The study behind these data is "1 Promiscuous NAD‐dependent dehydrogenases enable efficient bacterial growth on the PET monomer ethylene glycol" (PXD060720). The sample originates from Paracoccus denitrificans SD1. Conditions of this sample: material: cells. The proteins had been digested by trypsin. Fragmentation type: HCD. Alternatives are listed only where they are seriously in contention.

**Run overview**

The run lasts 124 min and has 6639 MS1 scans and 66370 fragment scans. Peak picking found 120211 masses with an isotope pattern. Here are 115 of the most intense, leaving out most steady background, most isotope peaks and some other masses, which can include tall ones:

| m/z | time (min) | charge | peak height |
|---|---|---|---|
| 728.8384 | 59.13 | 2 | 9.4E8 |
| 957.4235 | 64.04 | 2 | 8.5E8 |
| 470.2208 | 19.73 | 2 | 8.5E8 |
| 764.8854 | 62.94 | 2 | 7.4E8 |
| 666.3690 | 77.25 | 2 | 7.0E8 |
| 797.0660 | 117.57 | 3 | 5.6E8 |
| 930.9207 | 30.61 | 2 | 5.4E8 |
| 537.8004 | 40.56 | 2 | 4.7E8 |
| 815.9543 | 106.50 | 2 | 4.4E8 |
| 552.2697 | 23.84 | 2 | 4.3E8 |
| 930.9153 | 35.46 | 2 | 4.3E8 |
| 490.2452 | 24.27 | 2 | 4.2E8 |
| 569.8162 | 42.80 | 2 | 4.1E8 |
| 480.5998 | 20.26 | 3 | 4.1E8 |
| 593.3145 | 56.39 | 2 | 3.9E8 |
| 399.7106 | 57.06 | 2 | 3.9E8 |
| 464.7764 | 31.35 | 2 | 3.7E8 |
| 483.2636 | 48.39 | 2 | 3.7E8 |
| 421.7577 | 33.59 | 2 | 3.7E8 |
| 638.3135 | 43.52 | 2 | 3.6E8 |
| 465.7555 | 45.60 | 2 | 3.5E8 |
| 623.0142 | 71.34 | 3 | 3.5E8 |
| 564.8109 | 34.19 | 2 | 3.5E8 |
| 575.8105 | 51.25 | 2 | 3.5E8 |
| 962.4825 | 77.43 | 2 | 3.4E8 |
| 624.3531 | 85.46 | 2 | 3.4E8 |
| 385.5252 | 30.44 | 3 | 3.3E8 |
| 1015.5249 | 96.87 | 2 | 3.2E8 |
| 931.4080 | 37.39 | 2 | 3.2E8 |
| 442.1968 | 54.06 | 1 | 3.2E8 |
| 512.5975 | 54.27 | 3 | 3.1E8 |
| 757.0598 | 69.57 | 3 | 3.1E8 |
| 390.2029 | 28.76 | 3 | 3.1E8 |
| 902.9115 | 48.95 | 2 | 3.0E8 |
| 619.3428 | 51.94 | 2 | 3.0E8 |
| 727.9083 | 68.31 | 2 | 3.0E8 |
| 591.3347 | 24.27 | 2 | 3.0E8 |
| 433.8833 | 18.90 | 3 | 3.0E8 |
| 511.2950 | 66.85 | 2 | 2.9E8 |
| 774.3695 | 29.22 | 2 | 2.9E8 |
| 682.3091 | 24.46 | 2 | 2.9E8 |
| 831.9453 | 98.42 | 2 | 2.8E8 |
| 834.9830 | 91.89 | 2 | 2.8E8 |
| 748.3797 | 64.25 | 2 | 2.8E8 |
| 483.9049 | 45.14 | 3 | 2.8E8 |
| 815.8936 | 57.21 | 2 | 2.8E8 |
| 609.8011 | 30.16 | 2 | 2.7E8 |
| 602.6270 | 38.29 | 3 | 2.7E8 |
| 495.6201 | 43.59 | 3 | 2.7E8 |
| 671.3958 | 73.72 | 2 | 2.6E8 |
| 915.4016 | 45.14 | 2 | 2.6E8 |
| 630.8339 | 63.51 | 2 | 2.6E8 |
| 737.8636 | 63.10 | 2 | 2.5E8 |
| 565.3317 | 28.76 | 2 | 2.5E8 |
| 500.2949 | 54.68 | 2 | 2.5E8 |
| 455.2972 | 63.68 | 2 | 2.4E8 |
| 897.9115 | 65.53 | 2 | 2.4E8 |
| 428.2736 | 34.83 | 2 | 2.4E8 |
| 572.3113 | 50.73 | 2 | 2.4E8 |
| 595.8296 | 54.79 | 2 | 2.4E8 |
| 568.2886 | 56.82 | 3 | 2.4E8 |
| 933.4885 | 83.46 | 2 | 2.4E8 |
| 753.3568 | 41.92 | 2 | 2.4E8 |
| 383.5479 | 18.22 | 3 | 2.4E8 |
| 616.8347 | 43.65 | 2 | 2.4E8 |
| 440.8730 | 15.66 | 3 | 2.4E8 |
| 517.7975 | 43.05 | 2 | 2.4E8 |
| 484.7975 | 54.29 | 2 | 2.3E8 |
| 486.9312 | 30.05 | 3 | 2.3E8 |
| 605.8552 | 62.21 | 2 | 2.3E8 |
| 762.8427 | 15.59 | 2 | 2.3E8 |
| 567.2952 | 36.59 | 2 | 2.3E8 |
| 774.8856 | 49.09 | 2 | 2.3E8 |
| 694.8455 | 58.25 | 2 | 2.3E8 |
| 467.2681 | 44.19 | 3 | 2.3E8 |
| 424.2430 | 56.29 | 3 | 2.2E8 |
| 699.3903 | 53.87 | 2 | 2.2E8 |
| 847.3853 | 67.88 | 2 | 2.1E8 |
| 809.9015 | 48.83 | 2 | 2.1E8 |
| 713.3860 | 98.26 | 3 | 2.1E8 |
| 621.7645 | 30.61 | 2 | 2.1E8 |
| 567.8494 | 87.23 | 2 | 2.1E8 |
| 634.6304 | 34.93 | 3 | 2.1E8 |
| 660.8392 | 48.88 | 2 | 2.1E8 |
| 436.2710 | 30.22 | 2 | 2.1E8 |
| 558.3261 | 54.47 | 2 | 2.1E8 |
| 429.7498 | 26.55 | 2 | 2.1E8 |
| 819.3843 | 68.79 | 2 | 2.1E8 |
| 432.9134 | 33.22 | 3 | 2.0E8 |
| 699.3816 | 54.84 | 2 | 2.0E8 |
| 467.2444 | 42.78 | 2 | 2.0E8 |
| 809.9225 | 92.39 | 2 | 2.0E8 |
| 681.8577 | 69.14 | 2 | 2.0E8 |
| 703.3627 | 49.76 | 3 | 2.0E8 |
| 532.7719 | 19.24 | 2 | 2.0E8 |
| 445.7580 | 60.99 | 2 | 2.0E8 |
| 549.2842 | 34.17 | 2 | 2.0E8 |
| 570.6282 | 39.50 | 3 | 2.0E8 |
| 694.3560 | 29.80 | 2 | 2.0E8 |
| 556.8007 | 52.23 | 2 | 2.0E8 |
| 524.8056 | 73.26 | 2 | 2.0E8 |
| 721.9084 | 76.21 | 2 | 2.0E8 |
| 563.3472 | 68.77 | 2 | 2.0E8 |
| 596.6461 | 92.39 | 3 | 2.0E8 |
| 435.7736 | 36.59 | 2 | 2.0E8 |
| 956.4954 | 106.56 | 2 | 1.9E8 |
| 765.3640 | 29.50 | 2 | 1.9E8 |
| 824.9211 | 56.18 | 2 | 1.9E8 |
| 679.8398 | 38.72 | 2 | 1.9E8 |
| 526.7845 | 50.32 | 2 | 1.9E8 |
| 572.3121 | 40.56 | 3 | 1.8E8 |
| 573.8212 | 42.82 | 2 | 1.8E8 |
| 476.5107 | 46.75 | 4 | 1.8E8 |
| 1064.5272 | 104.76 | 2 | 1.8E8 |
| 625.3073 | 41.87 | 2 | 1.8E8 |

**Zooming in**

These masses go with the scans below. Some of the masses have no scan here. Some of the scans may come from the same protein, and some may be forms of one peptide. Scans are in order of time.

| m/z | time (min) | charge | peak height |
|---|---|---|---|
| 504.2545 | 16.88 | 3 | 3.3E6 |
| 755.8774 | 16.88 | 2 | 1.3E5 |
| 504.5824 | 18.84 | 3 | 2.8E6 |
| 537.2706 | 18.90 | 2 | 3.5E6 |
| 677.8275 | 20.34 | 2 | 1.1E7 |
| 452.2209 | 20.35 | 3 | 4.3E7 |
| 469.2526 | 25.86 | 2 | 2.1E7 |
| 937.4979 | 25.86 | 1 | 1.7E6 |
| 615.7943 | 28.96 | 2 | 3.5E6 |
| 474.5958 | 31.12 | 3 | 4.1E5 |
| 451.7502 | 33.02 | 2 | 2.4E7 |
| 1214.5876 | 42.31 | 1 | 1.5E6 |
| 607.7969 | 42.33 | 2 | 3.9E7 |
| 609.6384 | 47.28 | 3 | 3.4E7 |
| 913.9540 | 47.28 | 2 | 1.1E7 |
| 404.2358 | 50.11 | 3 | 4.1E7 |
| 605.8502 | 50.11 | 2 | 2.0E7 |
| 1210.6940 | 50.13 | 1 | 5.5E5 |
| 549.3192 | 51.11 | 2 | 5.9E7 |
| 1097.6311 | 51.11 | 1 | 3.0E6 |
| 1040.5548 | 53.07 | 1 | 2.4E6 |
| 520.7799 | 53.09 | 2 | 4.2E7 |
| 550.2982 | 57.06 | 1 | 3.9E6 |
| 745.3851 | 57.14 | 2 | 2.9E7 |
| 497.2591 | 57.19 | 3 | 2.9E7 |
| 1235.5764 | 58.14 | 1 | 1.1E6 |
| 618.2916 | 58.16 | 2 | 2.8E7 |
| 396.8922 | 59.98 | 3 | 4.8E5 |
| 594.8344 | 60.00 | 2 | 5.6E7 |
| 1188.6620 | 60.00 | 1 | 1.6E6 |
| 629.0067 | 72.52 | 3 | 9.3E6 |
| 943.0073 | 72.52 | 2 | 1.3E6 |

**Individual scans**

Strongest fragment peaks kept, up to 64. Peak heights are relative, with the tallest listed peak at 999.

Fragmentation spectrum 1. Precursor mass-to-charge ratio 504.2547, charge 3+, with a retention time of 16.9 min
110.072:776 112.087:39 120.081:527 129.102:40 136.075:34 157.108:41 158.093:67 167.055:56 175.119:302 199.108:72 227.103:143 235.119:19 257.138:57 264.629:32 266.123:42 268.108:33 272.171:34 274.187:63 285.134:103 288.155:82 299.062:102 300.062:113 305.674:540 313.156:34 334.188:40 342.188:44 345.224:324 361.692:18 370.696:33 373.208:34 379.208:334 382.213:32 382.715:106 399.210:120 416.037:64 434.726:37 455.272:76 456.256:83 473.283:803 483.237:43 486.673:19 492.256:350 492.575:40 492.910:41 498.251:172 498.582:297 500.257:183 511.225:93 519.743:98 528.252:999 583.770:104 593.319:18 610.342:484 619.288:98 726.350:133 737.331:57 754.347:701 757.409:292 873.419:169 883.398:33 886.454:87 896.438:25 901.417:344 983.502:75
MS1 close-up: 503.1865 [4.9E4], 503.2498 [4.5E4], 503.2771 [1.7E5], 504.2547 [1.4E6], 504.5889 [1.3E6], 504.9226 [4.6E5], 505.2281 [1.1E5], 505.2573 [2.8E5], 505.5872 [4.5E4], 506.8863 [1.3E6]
Rank 1: RNAGEPEFHQAVR - secure, 99%
From: Glutamate dehydrogenase (Pden_3872, A1B8U4)
What each peak is:
110.072 → imm. H
112.087 → imm. R-NH3
120.081 → imm. F
157.108 → y1-H2O
158.093 → y1-NH3
175.119 → y1
199.108 → EP-CO internal
227.103 → EP internal
257.138 → FH-CO internal
264.629 → b5 2+
266.123 → HQ internal
274.187 → y2
285.134 → FH internal
305.674 → y5 2+
313.156 → b6 2+
342.188 → b3
345.224 → y3
370.696 → y6-NH3 2+
379.208 → y6 2+
399.210 → b4
434.726 → y7-H2O 2+
455.272 → y4-H2O
456.256 → y4-NH3
473.283 → y4
492.256 → y8 2+
498.251 → p-H2O 3+
498.582 → p-NH3 3+
500.257 → a5
511.225 → b5-NH3
519.743 → b9 2+
528.252 → b5
583.770 → b10 2+
593.319 → y5-NH3
610.342 → y5
619.288 → b11 2+
726.350 → a7
754.347 → b7
757.409 → y6
873.419 → a8
883.398 → b8-H2O
886.454 → y7
901.417 → b8
983.502 → y8

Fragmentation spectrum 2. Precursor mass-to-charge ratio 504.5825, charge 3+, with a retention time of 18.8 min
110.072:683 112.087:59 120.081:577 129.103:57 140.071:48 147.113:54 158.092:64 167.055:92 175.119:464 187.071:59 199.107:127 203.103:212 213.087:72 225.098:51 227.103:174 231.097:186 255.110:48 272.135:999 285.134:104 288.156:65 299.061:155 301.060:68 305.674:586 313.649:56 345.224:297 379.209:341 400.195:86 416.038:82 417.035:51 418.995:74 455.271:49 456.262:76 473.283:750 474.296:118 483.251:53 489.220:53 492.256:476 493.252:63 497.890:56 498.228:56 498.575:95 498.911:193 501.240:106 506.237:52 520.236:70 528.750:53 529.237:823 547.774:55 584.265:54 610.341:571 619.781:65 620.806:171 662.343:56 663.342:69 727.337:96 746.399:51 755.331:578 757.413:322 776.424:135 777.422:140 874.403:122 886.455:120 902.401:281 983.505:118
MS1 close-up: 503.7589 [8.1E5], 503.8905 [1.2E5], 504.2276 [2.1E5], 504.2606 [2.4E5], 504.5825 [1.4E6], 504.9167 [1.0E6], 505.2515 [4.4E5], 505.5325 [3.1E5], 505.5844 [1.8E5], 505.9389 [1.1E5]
Against scan 1, this peptide measures about 0.98 Da heavier. Shared peaks include that scan's y4, y5, y5 2+, y6, y6 2+, y7, y8 and y8 2+. Moved by the same mass, divided by the ion's charge: that scan's b4 to 400.195, b5 to 529.237, b6 2+ to 313.649, b7 to 755.331, b8 to 902.401.
Rank 1: RN(+0.98)AGEPEFHQAVR - probable, 90%
From: Glutamate dehydrogenase (Pden_3872, A1B8U4)
What each peak is:
110.072 → imm. H
112.087 → imm. R-NH3
120.081 → imm. F
158.092 → y1-NH3
175.119 → y1
187.071 → N(+0.98)A internal
199.107 → EP-CO internal
227.103 → EP internal
255.110 → b2-NH3
272.135 → b2
285.134 → FH internal
305.674 → y5 2+
313.649 → b6 2+
345.224 → y3
379.209 → y6 2+
400.195 → b4
455.271 → y4-H2O
473.283 → y4
483.251 → y8-H2O 2+
492.256 → y8 2+
498.575 → p-H2O 3+
498.911 → p-NH3 3+
501.240 → a5
520.236 → b9 2+
529.237 → b5
547.774 → y9-H2O 2+
584.265 → b10 2+
610.341 → y5
619.781 → b11 2+
620.806 → y11 2+
727.337 → a7
755.331 → b7
757.413 → y6
874.403 → a8
886.455 → y7
902.401 → b8
983.505 → y8

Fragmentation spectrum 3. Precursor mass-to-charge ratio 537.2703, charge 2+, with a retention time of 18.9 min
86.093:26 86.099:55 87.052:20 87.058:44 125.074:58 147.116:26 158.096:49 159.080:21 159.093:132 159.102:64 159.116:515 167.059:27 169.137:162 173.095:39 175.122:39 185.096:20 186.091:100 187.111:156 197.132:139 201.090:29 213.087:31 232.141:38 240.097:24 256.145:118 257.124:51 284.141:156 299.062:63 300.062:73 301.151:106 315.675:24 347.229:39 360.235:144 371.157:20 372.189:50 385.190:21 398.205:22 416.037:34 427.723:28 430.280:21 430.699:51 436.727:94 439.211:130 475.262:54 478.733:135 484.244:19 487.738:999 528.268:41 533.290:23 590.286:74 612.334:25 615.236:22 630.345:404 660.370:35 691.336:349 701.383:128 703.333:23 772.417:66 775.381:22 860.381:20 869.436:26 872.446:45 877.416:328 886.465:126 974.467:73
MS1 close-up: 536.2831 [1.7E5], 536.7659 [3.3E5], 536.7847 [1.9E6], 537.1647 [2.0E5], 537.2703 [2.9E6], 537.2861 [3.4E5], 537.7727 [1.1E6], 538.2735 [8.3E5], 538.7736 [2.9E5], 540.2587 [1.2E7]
Rank 1: VPWTDDKGR - secure, 99%
From: Glutamate dehydrogenase (Pden_3872, A1B8U4)
What each peak is:
159.093 → imm. W
232.141 → y2
256.145 → PW-CO internal
284.141 → PW internal
360.235 → y3
385.190 → PWT internal
430.699 → y7-NH3 2+
439.211 → y7 2+
475.262 → y4
478.733 → y8-H2O 2+
487.738 → y8 2+
528.268 → p-H2O 2+
590.286 → y5
615.236 → PWTDD internal
691.336 → y6
860.381 → y7-NH3
877.416 → y7
974.467 → y8
Probable co-eluting peptide: SVNAAPGESLK, 2+, precursor 536.78. Ions: b3 301.151, y3 347.229, b4 372.189, y5 533.290, y6 630.345, y7 701.383, y8 772.417, y9 886.465

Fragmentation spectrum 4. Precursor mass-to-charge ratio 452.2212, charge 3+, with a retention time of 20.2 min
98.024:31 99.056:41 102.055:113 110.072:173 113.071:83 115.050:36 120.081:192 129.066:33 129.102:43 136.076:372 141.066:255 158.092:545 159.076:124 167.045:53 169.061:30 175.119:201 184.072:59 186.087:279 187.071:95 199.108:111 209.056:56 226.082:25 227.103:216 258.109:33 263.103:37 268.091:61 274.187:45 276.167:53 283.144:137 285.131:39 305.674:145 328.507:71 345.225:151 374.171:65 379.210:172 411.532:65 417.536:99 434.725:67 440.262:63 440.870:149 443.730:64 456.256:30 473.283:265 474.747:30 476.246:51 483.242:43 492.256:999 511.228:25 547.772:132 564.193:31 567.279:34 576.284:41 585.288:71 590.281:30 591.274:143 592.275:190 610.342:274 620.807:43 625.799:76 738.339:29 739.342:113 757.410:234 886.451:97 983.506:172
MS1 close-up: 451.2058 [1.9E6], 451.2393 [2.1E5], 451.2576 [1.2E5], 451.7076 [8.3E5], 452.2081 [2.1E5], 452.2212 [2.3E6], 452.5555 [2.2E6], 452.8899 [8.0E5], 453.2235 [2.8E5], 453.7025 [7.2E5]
Against scan 1, this peptide measures about 156.10 Da lighter. Recurring here: that scan's y4, y5, y5 2+, y6, y6 2+, y7, y8 and y8 2+. Moved by the same mass: scan 1's b3 to 186.087 (b2 here).
Rank 1: NAGEPEFHQAVR - secure, 99%
From: Glutamate dehydrogenase (Pden_3872, A1B8U4)
What each peak is:
102.055 → imm. E
110.072 → imm. H
120.081 → imm. F
129.066 → AG internal
158.092 → a2
159.076 → GE-CO internal
169.061 → b2-NH3
175.119 → y1
186.087 → b2
187.071 → GE internal
199.108 → EP-CO internal
226.082 → b3-NH3
227.103 → EP internal
258.109 → AGE internal
274.187 → y2
305.674 → y5 2+
345.225 → y3
374.171 → PEF internal
379.210 → y6 2+
434.725 → y7-H2O 2+
443.730 → y7 2+
456.256 → y4-NH3
473.283 → y4
492.256 → y8 2+
511.228 → PEFH internal
547.772 → y9-H2O 2+
576.284 → y10-H2O 2+
585.288 → y10 2+
610.342 → y5
620.807 → y11 2+
757.410 → y6
886.451 → y7
983.506 → y8

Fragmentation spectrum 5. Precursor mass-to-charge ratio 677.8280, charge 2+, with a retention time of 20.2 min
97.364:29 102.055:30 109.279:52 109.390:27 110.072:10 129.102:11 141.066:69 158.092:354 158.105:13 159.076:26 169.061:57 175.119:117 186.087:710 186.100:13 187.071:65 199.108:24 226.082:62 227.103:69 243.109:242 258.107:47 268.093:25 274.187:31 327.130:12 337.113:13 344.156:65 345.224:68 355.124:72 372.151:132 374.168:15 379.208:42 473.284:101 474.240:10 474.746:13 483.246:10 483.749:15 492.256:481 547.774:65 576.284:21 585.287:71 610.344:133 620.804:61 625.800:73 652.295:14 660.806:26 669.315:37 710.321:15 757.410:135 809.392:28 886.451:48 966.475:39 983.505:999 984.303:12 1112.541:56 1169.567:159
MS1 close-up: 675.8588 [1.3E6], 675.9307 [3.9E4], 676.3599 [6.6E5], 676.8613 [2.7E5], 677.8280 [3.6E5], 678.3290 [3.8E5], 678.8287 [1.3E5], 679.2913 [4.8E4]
Same neutral mass as scan 4, in a different charge state and at about the same time. Shared peaks include that scan's y5, y6, y6 2+, y7, y8, y8 2+, y10 2+ and y11 2+.
Rank 1: NAGEPEFHQAVR - secure, 99%
From: Glutamate dehydrogenase (Pden_3872, A1B8U4)
What each peak is:
102.055 → imm. E
110.072 → imm. H
158.092 → a2
159.076 → GE-CO internal
169.061 → b2-NH3
175.119 → y1
186.087 → b2
187.071 → GE internal
199.108 → EP-CO internal
226.082 → b3-NH3
227.103 → EP internal
243.109 → b3
258.107 → AGE internal
274.187 → y2
344.156 → a4
345.224 → y3
355.124 → b4-NH3
372.151 → b4
374.168 → PEF internal
379.208 → y6 2+
473.284 → y4
483.246 → y8-H2O 2+
492.256 → y8 2+
547.774 → y9-H2O 2+
576.284 → y10-H2O 2+
585.287 → y10 2+
610.344 → y5
620.804 → y11 2+
669.315 → p-NH3 2+
710.321 → PEFHQA internal
757.410 → y6
886.451 → y7
966.475 → y8-NH3
983.505 → y8
1112.541 → y9
1169.567 → y10

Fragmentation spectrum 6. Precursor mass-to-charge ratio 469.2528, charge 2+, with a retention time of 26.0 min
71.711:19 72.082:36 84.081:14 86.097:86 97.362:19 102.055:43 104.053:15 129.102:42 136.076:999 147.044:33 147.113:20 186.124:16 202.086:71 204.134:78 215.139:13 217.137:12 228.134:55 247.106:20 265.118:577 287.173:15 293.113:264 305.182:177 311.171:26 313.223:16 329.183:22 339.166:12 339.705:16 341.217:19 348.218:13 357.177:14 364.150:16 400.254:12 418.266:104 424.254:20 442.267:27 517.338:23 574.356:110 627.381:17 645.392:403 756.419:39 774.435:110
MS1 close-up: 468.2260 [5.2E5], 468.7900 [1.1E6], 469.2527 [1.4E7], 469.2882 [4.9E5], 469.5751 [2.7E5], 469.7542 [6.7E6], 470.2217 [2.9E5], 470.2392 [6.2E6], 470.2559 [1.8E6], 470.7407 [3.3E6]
Rank 1: YEAGVLTGK - secure, 99%
From: Glutamate dehydrogenase (Pden_3872, A1B8U4)
What each peak is:
72.082 → imm. V
84.081 → imm. K-NH3
86.097 → imm. L/I
102.055 → imm. E
129.102 → y1-H2O
136.076 → imm. Y
147.113 → y1
186.124 → y2-H2O
204.134 → y2
215.139 → LT internal
228.134 → AGV internal
265.118 → a2
287.173 → y3-H2O
293.113 → b2
305.182 → y3
341.217 → AGVL internal
357.177 → EAGV internal
364.150 → b3
400.254 → y4-H2O
418.266 → y4
517.338 → y5
574.356 → y6
627.381 → y7-H2O
645.392 → y7
756.419 → y8-H2O
774.435 → y8

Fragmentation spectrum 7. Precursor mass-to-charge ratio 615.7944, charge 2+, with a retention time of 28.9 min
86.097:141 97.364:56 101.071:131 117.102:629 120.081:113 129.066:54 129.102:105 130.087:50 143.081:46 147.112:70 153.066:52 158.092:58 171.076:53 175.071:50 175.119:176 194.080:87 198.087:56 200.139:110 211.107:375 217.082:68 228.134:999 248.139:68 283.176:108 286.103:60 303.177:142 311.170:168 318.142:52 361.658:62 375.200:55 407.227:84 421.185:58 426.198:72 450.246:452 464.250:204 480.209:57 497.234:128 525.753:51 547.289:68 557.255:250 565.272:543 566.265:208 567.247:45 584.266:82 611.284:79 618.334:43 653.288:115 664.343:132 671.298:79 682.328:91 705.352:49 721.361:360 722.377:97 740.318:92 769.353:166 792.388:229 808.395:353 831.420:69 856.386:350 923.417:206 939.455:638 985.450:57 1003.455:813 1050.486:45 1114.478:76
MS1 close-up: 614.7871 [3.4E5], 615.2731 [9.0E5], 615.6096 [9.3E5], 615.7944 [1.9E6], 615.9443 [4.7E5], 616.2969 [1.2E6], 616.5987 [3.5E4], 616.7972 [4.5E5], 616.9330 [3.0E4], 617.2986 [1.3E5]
Rank 1: VQFSSAM(+15.99)GPYK - secure, 99%
From: Glutamate dehydrogenase (Pden_3872, A1B8U4)
What each peak is:
101.071 → imm. Q
120.081 → imm. F
129.102 → y1-H2O
130.087 → y1-NH3
147.112 → y1
200.139 → a2
211.107 → b2-NH3
228.134 → b2
318.142 → GPY internal
375.200 → b3
407.227 → y3
464.250 → y4
547.289 → y5-CH4SO
557.255 → y10-H2O 2+
566.265 → y10 2+
611.284 → y5
682.328 → y6
705.352 → y7-CH4SO
769.353 → y7
792.388 → y8-CH4SO
856.386 → y8
939.455 → y9-CH4SO
985.450 → y9-H2O
1003.455 → y9
1114.478 → y10-NH3

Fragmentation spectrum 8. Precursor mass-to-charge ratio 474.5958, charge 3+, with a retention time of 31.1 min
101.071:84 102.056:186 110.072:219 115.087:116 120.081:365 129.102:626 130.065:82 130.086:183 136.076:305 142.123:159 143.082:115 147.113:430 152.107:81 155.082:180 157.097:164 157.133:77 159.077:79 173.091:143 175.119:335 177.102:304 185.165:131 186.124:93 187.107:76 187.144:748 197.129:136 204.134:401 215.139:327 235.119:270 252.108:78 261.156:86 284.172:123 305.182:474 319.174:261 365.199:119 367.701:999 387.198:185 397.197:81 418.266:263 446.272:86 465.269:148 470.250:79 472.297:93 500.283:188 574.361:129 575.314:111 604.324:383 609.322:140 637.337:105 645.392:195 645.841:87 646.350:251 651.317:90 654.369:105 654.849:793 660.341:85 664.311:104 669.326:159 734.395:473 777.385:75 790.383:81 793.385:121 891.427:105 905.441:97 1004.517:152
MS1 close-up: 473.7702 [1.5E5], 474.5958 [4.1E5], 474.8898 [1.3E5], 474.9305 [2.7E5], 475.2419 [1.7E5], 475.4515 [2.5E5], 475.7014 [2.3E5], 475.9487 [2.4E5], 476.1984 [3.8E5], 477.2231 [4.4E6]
Relative to scan 6, this peptide measures about 484.27 Da heavier. Recurring here: scan 6's y1, y2, y3, y4, y6 and y7. Shifted by that mass: scan 6's b2 to 777.385 (b6 here).
Rank 1: LTNRYEAGVLTGK - secure, 99%
From: Glutamate dehydrogenase (Pden_3872, A1B8U4)
What each peak is:
102.056 → imm. E
129.102 → y1-H2O
130.086 → y1-NH3
136.076 → imm. Y
147.113 → y1
186.124 → y2-H2O
187.107 → y2-NH3
187.144 → a2
197.129 → b2-H2O
204.134 → y2
215.139 → b2
305.182 → y3
418.266 → y4
574.361 → y6
604.324 → y11 2+
645.392 → y7
645.841 → y12-H2O 2+
654.849 → y12 2+
777.385 → b6
905.441 → b8
1004.517 → b9

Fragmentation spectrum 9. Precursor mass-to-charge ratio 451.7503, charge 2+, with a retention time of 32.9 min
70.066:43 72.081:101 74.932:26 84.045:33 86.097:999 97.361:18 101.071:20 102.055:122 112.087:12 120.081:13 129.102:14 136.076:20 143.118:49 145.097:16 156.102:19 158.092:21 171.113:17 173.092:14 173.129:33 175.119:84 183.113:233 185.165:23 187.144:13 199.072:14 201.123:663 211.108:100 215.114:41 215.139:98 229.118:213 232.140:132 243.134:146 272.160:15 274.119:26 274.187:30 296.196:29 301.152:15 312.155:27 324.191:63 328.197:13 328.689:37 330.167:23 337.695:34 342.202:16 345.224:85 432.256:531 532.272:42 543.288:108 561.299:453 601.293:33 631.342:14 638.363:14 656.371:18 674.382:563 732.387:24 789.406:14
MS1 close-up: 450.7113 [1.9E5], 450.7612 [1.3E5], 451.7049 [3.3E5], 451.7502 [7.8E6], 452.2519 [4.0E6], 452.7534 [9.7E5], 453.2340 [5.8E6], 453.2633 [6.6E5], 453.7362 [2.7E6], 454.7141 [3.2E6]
Rank 1: EVLESLGR - secure, 99%
From: Glutamate dehydrogenase (Pden_3872, A1B8U4)
What each peak is:
72.081 → imm. V
84.045 → imm. E-H2O
86.097 → imm. L/I
102.055 → a1
112.087 → imm. R-NH3
143.118 → LG-CO internal
158.092 → y1-NH3
171.113 → LG internal
175.119 → y1
201.123 → a2
211.108 → b2-H2O
215.114 → y2-NH3
215.139 → LE-CO internal
229.118 → b2
232.140 → y2
243.134 → LE internal
312.155 → LES-H2O internal
324.191 → b3-H2O
328.197 → y3-NH3
328.689 → y6-H2O 2+
330.167 → LES internal
337.695 → y6 2+
342.202 → b3
345.224 → y3
432.256 → y4
543.288 → y5-H2O
561.299 → y5
656.371 → y6-H2O
674.382 → y6

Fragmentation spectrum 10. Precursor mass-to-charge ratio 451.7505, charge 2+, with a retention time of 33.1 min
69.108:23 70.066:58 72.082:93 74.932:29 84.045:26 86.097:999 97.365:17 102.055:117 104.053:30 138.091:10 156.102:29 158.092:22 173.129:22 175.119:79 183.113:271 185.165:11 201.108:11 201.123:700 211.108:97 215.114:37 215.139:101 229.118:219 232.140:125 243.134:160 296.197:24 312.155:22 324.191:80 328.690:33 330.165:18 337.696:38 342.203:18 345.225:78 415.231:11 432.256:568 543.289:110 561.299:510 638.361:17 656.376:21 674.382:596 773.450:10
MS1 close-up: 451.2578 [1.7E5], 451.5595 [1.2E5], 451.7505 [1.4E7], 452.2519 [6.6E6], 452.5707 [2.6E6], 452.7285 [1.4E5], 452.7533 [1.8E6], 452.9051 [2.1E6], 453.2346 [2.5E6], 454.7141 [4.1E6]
Same precursor as scan 9 and at about the same time. The peaks in common include scan 9's b3, y1, y2, y3, y4, y5, y6 and y6 2+.
Rank 1: EVLESLGR - secure, 99%
From: Glutamate dehydrogenase (Pden_3872, A1B8U4)
What each peak is:
72.082 → imm. V
84.045 → imm. E-H2O
86.097 → imm. L/I
102.055 → a1
158.092 → y1-NH3
175.119 → y1
201.123 → a2
211.108 → b2-H2O
215.114 → y2-NH3
215.139 → LE-CO internal
229.118 → b2
232.140 → y2
243.134 → LE internal
312.155 → LES-H2O internal
324.191 → b3-H2O
328.690 → y6-H2O 2+
330.165 → LES internal
337.696 → y6 2+
342.203 → b3
345.225 → y3
415.231 → y4-NH3
432.256 → y4
543.289 → y5-H2O
561.299 → y5
656.376 → y6-H2O
674.382 → y6
773.450 → y7

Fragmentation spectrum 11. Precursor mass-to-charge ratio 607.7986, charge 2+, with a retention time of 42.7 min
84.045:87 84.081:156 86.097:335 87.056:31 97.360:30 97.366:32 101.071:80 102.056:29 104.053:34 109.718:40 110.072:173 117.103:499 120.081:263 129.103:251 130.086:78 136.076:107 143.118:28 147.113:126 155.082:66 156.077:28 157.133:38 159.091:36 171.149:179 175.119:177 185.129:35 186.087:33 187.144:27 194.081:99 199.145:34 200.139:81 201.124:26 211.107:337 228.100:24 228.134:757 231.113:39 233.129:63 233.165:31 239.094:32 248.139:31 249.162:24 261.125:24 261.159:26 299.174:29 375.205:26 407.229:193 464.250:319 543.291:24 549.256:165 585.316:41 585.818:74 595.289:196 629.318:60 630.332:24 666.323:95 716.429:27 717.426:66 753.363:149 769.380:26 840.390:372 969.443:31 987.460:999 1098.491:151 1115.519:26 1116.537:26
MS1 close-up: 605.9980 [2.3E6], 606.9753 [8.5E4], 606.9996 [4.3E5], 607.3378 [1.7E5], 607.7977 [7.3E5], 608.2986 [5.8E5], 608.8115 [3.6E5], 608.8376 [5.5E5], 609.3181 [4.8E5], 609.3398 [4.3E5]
Relative to scan 7, the neutral mass is about 15.99 Da lighter. Shared peaks include scan 7's b2, b3, y1, y3 and y4. Moved by the same mass: that scan's y5 to 595.289, y6 to 666.323, y7 to 753.363, y8 to 840.390, y9 to 987.460.
Rank 1: VQFSSAMGPYK - secure, 99%
From: Glutamate dehydrogenase (Pden_3872, A1B8U4)
What each peak is:
84.045 → imm. Q-NH3
84.081 → imm. K-NH3
101.071 → imm. Q
104.053 → imm. M
120.081 → imm. F
129.103 → y1-H2O
130.086 → y1-NH3
136.076 → imm. Y
147.113 → y1
155.082 → GP internal
200.139 → a2
211.107 → b2-NH3
228.134 → b2
233.129 → PY-CO internal
261.125 → PY internal
375.205 → b3
407.229 → y3
464.250 → y4
595.289 → y5
666.323 → y6
753.363 → y7
840.390 → y8
969.443 → y9-H2O
987.460 → y9
1098.491 → y10-NH3
1115.519 → y10

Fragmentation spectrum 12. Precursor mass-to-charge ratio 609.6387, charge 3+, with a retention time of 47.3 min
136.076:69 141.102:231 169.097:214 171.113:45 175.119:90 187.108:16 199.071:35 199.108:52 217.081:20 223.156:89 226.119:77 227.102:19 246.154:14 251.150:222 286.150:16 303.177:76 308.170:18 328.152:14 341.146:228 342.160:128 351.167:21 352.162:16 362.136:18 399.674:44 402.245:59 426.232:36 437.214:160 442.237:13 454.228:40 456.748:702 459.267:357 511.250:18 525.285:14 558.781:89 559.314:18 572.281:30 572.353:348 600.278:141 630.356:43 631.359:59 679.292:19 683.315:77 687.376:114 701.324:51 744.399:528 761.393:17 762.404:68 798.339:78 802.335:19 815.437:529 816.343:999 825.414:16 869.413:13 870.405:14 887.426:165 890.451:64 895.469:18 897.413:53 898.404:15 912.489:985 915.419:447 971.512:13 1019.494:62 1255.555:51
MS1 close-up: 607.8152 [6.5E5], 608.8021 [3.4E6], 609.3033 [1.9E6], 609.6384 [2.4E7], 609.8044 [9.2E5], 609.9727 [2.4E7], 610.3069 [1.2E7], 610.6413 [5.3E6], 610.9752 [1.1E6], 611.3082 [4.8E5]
Rank 1: HLGEYTDVPAGDIGVGAR - secure, 99%
From: Glutamate dehydrogenase (Pden_3872, A1B8U4)
What each peak is:
136.076 → imm. Y
141.102 → PA-CO internal
169.097 → PA internal
171.113 → LG internal
175.119 → y1
199.071 → TD-H2O internal
217.081 → TD internal
223.156 → a2
226.119 → PAG internal
246.154 → y2
251.150 → b2
286.150 → y3-NH3
303.177 → y3
308.170 → b3
341.146 → PAGD internal
342.160 → b6-H2O 2+
351.167 → b6 2+
399.674 → b7-H2O 2+
402.245 → y4
437.214 → b4
442.237 → y5-NH3
454.228 → PAGDI internal
456.748 → y10 2+
459.267 → y5
511.250 → PAGDIG internal
572.281 → a5
572.353 → y6
600.278 → b5
683.315 → b6-H2O
687.376 → y7
701.324 → b6
744.399 → y8
798.339 → b7-H2O
815.437 → y9
816.343 → b7
887.426 → a8
895.469 → y10-NH3
897.413 → b8-H2O
912.489 → y10
915.419 → b8
1255.555 → b12

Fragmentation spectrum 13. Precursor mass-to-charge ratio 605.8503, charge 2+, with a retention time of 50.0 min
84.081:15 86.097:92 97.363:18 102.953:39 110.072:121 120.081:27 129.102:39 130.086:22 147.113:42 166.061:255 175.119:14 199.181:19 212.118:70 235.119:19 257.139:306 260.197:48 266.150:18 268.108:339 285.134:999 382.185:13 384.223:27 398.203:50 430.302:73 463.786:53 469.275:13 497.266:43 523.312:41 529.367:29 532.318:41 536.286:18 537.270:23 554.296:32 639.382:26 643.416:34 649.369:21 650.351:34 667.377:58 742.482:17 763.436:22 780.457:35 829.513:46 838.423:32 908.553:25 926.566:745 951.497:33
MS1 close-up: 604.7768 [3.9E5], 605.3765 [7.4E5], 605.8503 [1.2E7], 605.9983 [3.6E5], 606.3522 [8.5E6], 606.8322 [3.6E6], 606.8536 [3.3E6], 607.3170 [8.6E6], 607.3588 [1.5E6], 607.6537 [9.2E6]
Rank 1: FHPSVNVGIIK - secure, 99%
From: Glutamate dehydrogenase (Pden_3872, A1B8U4)
What each peak is:
84.081 → imm. K-NH3
86.097 → imm. L/I
110.072 → imm. H
120.081 → imm. F
129.102 → y1-H2O
130.086 → y1-NH3
147.113 → y1
235.119 → HP internal
257.139 → a2
260.197 → y2
285.134 → b2
382.185 → b3
384.223 → NVGI internal
398.203 → PSVN internal
430.302 → y4
463.786 → y9 2+
523.312 → y10-H2O 2+
529.367 → y5
532.318 → y10 2+
554.296 → PSVNVG internal
643.416 → y6
742.482 → y7
829.513 → y8
838.423 → b8
908.553 → y9-H2O
926.566 → y9
951.497 → b9

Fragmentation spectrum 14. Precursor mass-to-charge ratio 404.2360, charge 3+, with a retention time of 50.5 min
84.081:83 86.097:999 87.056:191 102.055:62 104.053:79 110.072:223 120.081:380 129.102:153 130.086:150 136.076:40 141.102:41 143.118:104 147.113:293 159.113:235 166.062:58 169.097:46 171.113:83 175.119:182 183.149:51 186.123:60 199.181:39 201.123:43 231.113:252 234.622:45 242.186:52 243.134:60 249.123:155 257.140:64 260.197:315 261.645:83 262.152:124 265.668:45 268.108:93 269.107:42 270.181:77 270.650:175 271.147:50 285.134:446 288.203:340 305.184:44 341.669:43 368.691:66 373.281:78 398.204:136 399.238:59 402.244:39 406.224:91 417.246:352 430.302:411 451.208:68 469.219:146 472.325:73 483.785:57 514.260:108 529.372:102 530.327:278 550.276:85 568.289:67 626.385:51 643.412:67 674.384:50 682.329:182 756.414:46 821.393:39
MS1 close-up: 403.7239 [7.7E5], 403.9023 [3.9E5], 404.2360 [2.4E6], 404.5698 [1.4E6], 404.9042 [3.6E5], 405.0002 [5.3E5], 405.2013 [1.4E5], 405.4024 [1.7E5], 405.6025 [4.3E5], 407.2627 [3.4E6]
Same neutral mass as scan 13, in a different charge state and at about the same time. The peaks in common include scan 13's b2, y1, y2, y4, y5 and y6.
Rank 1: FHPSVNVGIIK - secure, 99%
From: Glutamate dehydrogenase (Pden_3872, A1B8U4)
What each peak is:
84.081 → imm. K-NH3
86.097 → imm. L/I
87.056 → imm. N
110.072 → imm. H
120.081 → imm. F
129.102 → y1-H2O
130.086 → y1-NH3
143.118 → GI-CO internal
147.113 → y1
171.113 → GI internal
242.186 → y2-H2O
257.140 → a2
260.197 → y2
270.181 → VGI internal
285.134 → b2
341.669 → b6 2+
373.281 → y3
398.204 → PSVN internal
430.302 → y4
451.208 → b4-H2O
469.219 → b4
529.372 → y5
550.276 → b5-H2O
568.289 → b5
626.385 → y6-NH3
643.412 → y6
682.329 → b6
821.393 → b8-NH3

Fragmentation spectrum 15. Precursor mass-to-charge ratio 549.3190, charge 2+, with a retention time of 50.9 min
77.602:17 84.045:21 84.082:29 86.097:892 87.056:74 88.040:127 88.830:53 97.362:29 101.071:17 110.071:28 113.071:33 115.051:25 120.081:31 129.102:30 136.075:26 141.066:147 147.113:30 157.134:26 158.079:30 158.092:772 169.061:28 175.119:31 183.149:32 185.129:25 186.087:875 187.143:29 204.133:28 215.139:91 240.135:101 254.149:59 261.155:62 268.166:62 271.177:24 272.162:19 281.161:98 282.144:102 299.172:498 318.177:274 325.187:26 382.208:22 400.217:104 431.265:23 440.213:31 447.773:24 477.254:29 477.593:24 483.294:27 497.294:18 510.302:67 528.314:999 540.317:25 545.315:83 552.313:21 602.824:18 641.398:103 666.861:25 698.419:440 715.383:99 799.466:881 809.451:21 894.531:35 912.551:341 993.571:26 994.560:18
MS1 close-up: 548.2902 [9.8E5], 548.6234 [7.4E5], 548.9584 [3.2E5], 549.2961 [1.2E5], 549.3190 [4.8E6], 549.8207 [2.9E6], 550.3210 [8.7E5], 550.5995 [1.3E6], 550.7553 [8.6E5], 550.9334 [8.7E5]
Rank 1: NALTGLPIGGGK - secure, 99%
From: Glutamate dehydrogenase (Pden_3872, A1B8U4)
What each peak is:
84.082 → imm. K-NH3
86.097 → imm. L/I
87.056 → a1
115.051 → GG internal
129.102 → y1-H2O
147.113 → y1
157.134 → AL-CO internal
158.092 → a2
169.061 → b2-NH3
185.129 → AL internal
186.087 → b2
187.143 → LT-CO internal
204.133 → y2
215.139 → LT internal
254.149 → LTG-H2O internal
261.155 → y3
268.166 → GLP internal
271.177 → a3
272.162 → LTG internal
281.161 → b3-H2O
282.144 → b3-NH3
299.172 → b3
318.177 → y4
325.187 → PIGG internal
382.208 → b4-H2O
400.217 → b4
431.265 → y5
440.213 → b5-NH3
447.773 → y10-H2O 2+
483.294 → y11-H2O 2+
528.314 → y6
540.317 → p-H2O 2+
552.313 → b6-H2O
641.398 → y7
698.419 → y8
799.466 → y9
912.551 → y10

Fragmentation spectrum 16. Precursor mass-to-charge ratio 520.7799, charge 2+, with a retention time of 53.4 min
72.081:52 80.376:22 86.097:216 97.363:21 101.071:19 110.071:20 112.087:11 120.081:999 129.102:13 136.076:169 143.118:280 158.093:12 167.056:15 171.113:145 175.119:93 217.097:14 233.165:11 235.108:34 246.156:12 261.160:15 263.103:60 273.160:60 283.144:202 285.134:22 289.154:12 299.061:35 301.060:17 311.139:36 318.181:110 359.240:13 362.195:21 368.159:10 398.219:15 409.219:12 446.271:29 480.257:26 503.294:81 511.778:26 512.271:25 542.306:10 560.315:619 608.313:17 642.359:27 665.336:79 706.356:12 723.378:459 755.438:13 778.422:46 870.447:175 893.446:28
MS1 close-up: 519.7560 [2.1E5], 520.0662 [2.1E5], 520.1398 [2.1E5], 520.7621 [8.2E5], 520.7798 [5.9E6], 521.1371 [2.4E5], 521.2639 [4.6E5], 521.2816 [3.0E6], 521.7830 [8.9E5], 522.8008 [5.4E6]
Rank 1: GLFYGGSLAR - secure, 99%
From: Glutamate dehydrogenase (Pden_3872, A1B8U4)
What each peak is:
86.097 → imm. L/I
112.087 → imm. R-NH3
120.081 → imm. F
136.076 → imm. Y
143.118 → a2
158.093 → y1-NH3
171.113 → b2
175.119 → y1
233.165 → LF-CO internal
246.156 → y2
261.160 → LF internal
283.144 → FY-CO internal
311.139 → FY internal
318.181 → b3
359.240 → y3
362.195 → y7 2+
368.159 → FYG internal
446.271 → y4
503.294 → y5
511.778 → p-H2O 2+
512.271 → p-NH3 2+
542.306 → y6-H2O
560.315 → y6
706.356 → y7-NH3
723.378 → y7
870.447 → y8

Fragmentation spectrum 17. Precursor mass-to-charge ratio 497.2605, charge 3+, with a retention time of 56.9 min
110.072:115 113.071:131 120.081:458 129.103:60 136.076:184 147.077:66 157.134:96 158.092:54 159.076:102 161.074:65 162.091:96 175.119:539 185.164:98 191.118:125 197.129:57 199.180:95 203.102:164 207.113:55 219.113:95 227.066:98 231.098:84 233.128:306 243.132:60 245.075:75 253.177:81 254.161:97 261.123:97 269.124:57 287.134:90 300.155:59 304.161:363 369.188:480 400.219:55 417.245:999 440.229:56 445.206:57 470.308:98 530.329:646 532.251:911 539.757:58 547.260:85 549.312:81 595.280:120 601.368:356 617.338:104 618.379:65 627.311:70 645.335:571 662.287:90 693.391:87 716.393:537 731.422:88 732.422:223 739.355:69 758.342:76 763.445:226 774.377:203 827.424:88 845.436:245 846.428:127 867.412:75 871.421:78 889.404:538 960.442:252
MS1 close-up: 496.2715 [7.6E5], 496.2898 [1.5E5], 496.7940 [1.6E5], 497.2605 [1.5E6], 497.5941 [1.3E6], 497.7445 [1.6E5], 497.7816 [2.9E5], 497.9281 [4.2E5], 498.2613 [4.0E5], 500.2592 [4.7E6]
Rank 1: RPDYLEDALIER - secure, 99%
From: Glutamate dehydrogenase (Pden_3872, A1B8U4)
What each peak is:
136.076 → imm. Y
158.092 → y1-NH3
175.119 → y1
227.066 → ED-H2O internal
243.132 → LE internal
245.075 → ED internal
254.161 → b2
287.134 → y2-NH3
300.155 → DAL internal
304.161 → y2
369.188 → b3
400.219 → y3-NH3
417.245 → y3
445.206 → b7 2+
530.329 → y4
532.251 → b4
601.368 → y5
617.338 → a5
645.335 → b5
716.393 → y6
774.377 → b6
827.424 → y7-H2O
845.436 → y7
889.404 → b7
960.442 → b8

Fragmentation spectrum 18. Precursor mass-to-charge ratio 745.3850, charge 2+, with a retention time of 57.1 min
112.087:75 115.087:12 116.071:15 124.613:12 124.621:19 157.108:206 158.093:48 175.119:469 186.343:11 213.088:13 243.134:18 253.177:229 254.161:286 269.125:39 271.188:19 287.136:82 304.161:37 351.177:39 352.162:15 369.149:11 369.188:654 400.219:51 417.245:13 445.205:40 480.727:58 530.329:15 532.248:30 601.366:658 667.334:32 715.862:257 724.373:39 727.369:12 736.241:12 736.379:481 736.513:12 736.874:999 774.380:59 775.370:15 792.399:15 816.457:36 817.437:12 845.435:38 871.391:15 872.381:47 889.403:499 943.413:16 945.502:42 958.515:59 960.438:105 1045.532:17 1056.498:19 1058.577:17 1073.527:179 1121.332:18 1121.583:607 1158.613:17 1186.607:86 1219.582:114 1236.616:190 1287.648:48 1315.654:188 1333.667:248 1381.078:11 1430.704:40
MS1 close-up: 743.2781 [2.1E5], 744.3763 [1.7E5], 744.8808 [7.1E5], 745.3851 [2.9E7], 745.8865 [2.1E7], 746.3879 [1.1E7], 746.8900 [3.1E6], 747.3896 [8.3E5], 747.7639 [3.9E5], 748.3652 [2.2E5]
The same neutral mass as scan 17, at another charge and at about the same time. The peaks in common include that scan's b7 2+, b8, y1, y2, y3, y4, y5 and y7.
Rank 1: RPDYLEDALIER - secure, 99%
From: Glutamate dehydrogenase (Pden_3872, A1B8U4)
What each peak is:
112.087 → imm. R-NH3
157.108 → y1-H2O
158.093 → y1-NH3
175.119 → y1
213.088 → PD internal
243.134 → LE internal
254.161 → b2
287.136 → y2-NH3
304.161 → y2
351.177 → b3-H2O
352.162 → b3-NH3
369.188 → b3
400.219 → y3-NH3
417.245 → y3
445.205 → b7 2+
480.727 → b8 2+
530.329 → y4
532.248 → b4
601.366 → y5
667.334 → y11 2+
736.379 → p-H2O 2+
736.874 → p-NH3 2+
774.380 → b6
845.435 → y7
871.391 → b7-H2O
872.381 → b7-NH3
889.403 → b7
943.413 → b8-NH3
958.515 → y8
960.438 → b8
1045.532 → a9
1056.498 → b9-NH3
1073.527 → b9
1121.583 → y9
1158.613 → a10
1186.607 → b10
1219.582 → y10-NH3
1236.616 → y10
1287.648 → a11
1315.654 → b11
1333.667 → y11

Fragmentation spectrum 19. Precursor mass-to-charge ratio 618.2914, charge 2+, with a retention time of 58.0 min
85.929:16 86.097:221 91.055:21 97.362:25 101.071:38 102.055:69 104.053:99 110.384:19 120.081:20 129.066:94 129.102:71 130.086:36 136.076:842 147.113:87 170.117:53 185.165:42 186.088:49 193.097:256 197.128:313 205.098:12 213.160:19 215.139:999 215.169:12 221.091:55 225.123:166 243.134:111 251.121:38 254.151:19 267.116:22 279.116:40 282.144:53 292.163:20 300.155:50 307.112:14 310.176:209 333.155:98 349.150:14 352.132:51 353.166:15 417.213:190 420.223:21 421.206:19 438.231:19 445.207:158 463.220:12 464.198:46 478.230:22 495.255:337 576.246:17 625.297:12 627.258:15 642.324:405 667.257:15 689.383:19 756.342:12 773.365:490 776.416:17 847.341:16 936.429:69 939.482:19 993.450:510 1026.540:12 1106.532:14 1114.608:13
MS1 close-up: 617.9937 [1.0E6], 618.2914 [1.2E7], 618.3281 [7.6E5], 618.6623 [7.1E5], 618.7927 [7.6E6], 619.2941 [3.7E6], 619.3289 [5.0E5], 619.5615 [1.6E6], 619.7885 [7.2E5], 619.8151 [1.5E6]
Rank 1: EIGYMFGQYK - secure, 99%
From: Glutamate dehydrogenase (Pden_3872, A1B8U4)
What each peak is:
86.097 → imm. L/I
101.071 → imm. Q
102.055 → a1
104.053 → imm. M
120.081 → imm. F
129.102 → y1-H2O
130.086 → y1-NH3
136.076 → imm. Y
147.113 → y1
186.088 → GQ internal
193.097 → GY-CO internal
205.098 → FG internal
215.139 → a2
221.091 → GY internal
225.123 → b2-H2O
243.134 → b2
251.121 → MF-CO internal
279.116 → MF internal
282.144 → b3-H2O
292.163 → y2-H2O
300.155 → b3
310.176 → y2
333.155 → FGQ internal
349.150 → GQY internal
352.132 → GYM internal
420.223 → y3-H2O
421.206 → y3-NH3
438.231 → y3
445.207 → b4-H2O
463.220 → b4
464.198 → MFGQ internal
478.230 → y4-NH3
495.255 → y4
576.246 → b5-H2O
625.297 → y5-NH3
642.324 → y5
756.342 → y6-NH3
773.365 → y6
936.429 → y7
993.450 → y8
1106.532 → y9

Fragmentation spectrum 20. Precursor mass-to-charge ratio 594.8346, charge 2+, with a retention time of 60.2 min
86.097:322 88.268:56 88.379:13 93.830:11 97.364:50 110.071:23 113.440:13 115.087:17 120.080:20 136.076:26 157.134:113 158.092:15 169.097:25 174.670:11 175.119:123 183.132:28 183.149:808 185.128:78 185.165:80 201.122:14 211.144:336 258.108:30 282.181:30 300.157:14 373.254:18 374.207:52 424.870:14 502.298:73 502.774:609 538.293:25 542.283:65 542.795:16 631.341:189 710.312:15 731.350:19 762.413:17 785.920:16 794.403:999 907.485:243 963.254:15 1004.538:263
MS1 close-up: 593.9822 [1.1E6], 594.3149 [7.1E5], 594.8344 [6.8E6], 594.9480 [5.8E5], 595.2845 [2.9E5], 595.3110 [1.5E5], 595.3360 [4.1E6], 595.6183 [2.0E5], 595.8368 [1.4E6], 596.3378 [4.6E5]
Rank 1: LAPIYEEVVR - secure, 99%
From: Glutamate dehydrogenase (Pden_3872, A1B8U4)
What each peak is:
86.097 → imm. L/I
136.076 → imm. Y
157.134 → a2
158.092 → y1-NH3
169.097 → AP internal
175.119 → y1
183.149 → PI-CO internal
185.128 → b2
211.144 → PI internal
282.181 → b3
373.254 → y3
374.207 → PIY internal
502.298 → y4
502.774 → y8 2+
538.293 → y9 2+
631.341 → y5
794.403 → y6
907.485 → y7
1004.538 → y8

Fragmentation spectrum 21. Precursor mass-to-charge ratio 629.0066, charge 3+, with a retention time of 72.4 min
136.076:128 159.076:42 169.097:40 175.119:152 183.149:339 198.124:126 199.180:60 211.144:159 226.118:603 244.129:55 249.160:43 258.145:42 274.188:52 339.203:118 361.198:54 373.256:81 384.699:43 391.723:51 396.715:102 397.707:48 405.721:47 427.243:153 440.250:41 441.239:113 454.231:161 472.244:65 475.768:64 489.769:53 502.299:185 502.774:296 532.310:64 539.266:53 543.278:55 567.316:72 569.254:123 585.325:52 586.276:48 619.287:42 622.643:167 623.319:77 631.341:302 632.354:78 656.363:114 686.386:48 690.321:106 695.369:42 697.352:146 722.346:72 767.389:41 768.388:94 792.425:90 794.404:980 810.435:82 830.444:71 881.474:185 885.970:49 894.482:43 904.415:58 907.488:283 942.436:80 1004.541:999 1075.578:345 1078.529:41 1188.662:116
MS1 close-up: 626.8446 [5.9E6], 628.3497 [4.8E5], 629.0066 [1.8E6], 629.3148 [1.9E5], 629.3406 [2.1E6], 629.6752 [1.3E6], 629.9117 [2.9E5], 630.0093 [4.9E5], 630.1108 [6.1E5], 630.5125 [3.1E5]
Compared with scan 20, this peptide measures about 696.34 Da heavier. Shared peaks include scan 20's y1, y3, y4, y5, y6, y7, y8 and y8 2+. Shifted by that mass: scan 20's b2 to 881.474 (b8 here).
Rank 1: PQIDDKLAPIYEEVVR - secure, 99%
From: Glutamate dehydrogenase (Pden_3872, A1B8U4)
What each peak is:
136.076 → imm. Y
169.097 → AP internal
175.119 → y1
183.149 → PI-CO internal
198.124 → a2
211.144 → PI internal
226.118 → b2
244.129 → DK internal
274.188 → y2
339.203 → b3
373.256 → y3
396.715 → b7-H2O 2+
397.707 → y6 2+
405.721 → b7 2+
441.239 → b8 2+
454.231 → b4
472.244 → IDDK internal
489.769 → b9 2+
502.299 → y4
502.774 → y8 2+
569.254 → b5
631.341 → y5
697.352 → b6
792.425 → b7-H2O
794.404 → y6
810.435 → b7
830.444 → y14 2+
881.474 → b8
885.970 → y15-NH3 2+
894.482 → y15 2+
907.488 → y7
1004.541 → y8
1075.578 → y9
1188.662 → y10

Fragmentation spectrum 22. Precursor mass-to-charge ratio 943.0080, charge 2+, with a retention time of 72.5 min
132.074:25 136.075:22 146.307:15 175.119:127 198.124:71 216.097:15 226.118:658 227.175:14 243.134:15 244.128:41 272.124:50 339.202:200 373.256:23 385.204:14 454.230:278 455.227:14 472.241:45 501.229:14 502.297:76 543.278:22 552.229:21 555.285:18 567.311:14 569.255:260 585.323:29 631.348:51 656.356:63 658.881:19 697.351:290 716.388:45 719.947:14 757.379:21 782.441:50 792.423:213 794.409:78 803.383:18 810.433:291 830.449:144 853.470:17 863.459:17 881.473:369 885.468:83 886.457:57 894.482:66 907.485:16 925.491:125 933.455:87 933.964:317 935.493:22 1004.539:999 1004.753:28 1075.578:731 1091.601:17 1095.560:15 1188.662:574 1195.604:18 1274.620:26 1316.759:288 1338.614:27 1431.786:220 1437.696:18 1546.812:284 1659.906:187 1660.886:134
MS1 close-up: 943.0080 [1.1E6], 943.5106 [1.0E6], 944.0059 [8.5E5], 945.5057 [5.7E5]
The same neutral mass as scan 21, in a different charge state and at about the same time. Recurring here: scan 21's y5, y6, y7, y8, y9, y10, y14 2+ and y15 2+.
Rank 1: PQIDDKLAPIYEEVVR - secure, 99%
From: Glutamate dehydrogenase (Pden_3872, A1B8U4)
What each peak is:
136.075 → imm. Y
175.119 → y1
198.124 → a2
226.118 → b2
244.128 → DK internal
339.202 → b3
373.256 → y3
454.230 → b4
472.241 → IDDK internal
502.297 → y4
552.229 → b5-NH3
569.255 → b5
631.348 → y5
658.881 → y11 2+
697.351 → b6
716.388 → y12 2+
782.441 → a7
792.423 → b7-H2O
794.409 → y6
810.433 → b7
830.449 → y14 2+
863.459 → b8-H2O
881.473 → b8
885.468 → y15-H2O 2+
894.482 → y15 2+
907.485 → y7
1004.539 → y8
1075.578 → y9
1091.601 → b10
1188.662 → y10
1316.759 → y11
1431.786 → y12
1546.812 → y13
1659.906 → y14

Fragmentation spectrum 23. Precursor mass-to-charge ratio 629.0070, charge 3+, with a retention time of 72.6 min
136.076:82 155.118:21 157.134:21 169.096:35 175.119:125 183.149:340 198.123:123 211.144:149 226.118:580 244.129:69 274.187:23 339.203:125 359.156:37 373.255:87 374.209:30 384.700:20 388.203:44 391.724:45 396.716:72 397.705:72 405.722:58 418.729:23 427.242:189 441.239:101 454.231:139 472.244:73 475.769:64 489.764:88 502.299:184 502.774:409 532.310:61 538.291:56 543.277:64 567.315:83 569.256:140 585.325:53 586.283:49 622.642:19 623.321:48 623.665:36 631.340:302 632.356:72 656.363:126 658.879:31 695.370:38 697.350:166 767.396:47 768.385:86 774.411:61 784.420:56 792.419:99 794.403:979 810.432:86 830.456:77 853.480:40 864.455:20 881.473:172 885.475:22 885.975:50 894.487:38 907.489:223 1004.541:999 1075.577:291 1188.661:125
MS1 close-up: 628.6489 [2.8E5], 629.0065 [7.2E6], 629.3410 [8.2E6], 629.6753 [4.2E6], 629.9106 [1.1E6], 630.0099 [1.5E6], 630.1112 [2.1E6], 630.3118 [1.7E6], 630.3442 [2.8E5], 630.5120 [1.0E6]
Same precursor as scan 21 and at about the same time. The peaks in common include that scan's y6 2+, y7, y8, y8 2+, y9, y10, y14 2+ and y15 2+.
Rank 1: PQIDDKLAPIYEEVVR - secure, 99%
From: Glutamate dehydrogenase (Pden_3872, A1B8U4)
What each peak is:
136.076 → imm. Y
169.096 → AP internal
175.119 → y1
183.149 → PI-CO internal
198.123 → a2
211.144 → PI internal
226.118 → b2
244.129 → DK internal
274.187 → y2
339.203 → b3
359.156 → DDK internal
373.255 → y3
374.209 → PIY internal
396.716 → b7-H2O 2+
397.705 → y6 2+
405.722 → b7 2+
441.239 → b8 2+
454.231 → b4
489.764 → b9 2+
502.299 → y4
502.774 → y8 2+
538.291 → y9 2+
569.256 → b5
631.340 → y5
658.879 → y11 2+
697.350 → b6
792.419 → b7-H2O
794.403 → y6
810.432 → b7
830.456 → y14 2+
853.480 → a8
881.473 → b8
885.475 → y15-H2O 2+
885.975 → y15-NH3 2+
894.487 → y15 2+
907.489 → y7
1004.541 → y8
1075.577 → y9
1188.661 → y10

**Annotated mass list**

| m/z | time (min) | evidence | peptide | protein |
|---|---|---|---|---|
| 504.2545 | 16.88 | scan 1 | RNAGEPEFHQAVR | Glutamate dehydrogenase (A1B8U4) |
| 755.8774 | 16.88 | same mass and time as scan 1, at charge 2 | RNAGEPEFHQAVR | Glutamate dehydrogenase (A1B8U4) |
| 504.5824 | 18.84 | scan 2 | RN(+0.98)AGEPEFHQAVR | Glutamate dehydrogenase (A1B8U4) |
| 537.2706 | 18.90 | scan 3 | VPWTDDKGR | Glutamate dehydrogenase (A1B8U4) |
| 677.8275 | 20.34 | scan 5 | NAGEPEFHQAVR | Glutamate dehydrogenase (A1B8U4) |
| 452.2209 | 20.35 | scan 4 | NAGEPEFHQAVR | Glutamate dehydrogenase (A1B8U4) |
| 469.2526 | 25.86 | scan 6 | YEAGVLTGK | Glutamate dehydrogenase (A1B8U4) |
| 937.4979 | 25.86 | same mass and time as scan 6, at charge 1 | YEAGVLTGK | Glutamate dehydrogenase (A1B8U4) |
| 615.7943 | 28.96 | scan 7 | VQFSSAM(+15.99)GPYK | Glutamate dehydrogenase (A1B8U4) |
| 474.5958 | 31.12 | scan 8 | LTNRYEAGVLTGK | Glutamate dehydrogenase (A1B8U4) |
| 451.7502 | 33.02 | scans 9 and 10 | EVLESLGR | Glutamate dehydrogenase (A1B8U4) |
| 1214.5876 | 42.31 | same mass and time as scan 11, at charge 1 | VQFSSAMGPYK | Glutamate dehydrogenase (A1B8U4) |
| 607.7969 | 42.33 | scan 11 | VQFSSAMGPYK | Glutamate dehydrogenase (A1B8U4) |
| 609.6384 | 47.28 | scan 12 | HLGEYTDVPAGDIGVGAR | Glutamate dehydrogenase (A1B8U4) |
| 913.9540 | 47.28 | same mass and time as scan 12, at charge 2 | HLGEYTDVPAGDIGVGAR | Glutamate dehydrogenase (A1B8U4) |
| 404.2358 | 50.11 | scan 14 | FHPSVNVGIIK | Glutamate dehydrogenase (A1B8U4) |
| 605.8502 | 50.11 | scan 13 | FHPSVNVGIIK | Glutamate dehydrogenase (A1B8U4) |
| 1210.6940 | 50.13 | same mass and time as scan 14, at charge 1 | FHPSVNVGIIK | Glutamate dehydrogenase (A1B8U4) |
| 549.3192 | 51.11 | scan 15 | NALTGLPIGGGK | Glutamate dehydrogenase (A1B8U4) |
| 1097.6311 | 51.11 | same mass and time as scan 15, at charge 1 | NALTGLPIGGGK | Glutamate dehydrogenase (A1B8U4) |
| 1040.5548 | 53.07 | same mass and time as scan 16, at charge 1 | GLFYGGSLAR | Glutamate dehydrogenase (A1B8U4) |
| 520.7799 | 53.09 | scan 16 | GLFYGGSLAR | Glutamate dehydrogenase (A1B8U4) |
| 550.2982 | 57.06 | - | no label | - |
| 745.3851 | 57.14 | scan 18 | RPDYLEDALIER | Glutamate dehydrogenase (A1B8U4) |
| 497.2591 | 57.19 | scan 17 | RPDYLEDALIER | Glutamate dehydrogenase (A1B8U4) |
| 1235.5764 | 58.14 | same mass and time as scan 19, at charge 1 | EIGYMFGQYK | Glutamate dehydrogenase (A1B8U4) |
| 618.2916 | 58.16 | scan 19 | EIGYMFGQYK | Glutamate dehydrogenase (A1B8U4) |
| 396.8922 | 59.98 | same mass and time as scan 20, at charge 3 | LAPIYEEVVR | Glutamate dehydrogenase (A1B8U4) |
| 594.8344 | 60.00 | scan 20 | LAPIYEEVVR | Glutamate dehydrogenase (A1B8U4) |
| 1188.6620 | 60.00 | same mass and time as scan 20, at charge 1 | LAPIYEEVVR | Glutamate dehydrogenase (A1B8U4) |
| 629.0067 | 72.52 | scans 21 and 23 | PQIDDKLAPIYEEVVR | Glutamate dehydrogenase (A1B8U4) |
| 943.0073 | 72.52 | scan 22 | PQIDDKLAPIYEEVVR | Glutamate dehydrogenase (A1B8U4) |

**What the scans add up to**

- Scans 1, 2, 3, 4, 5, 6, 7, 8, 9, 10, 11, 12, 13, 14, 15, 16, 17, 18, 19, 20, 21, 22 and 23: 15 peptides of Glutamate dehydrogenase (Pden_3872, A1B8U4). These scans cover residues 2-38, 43-54, 66-74, 83-93, 98-108, 118-129, 158-185 and 187-209 of its 453 residues.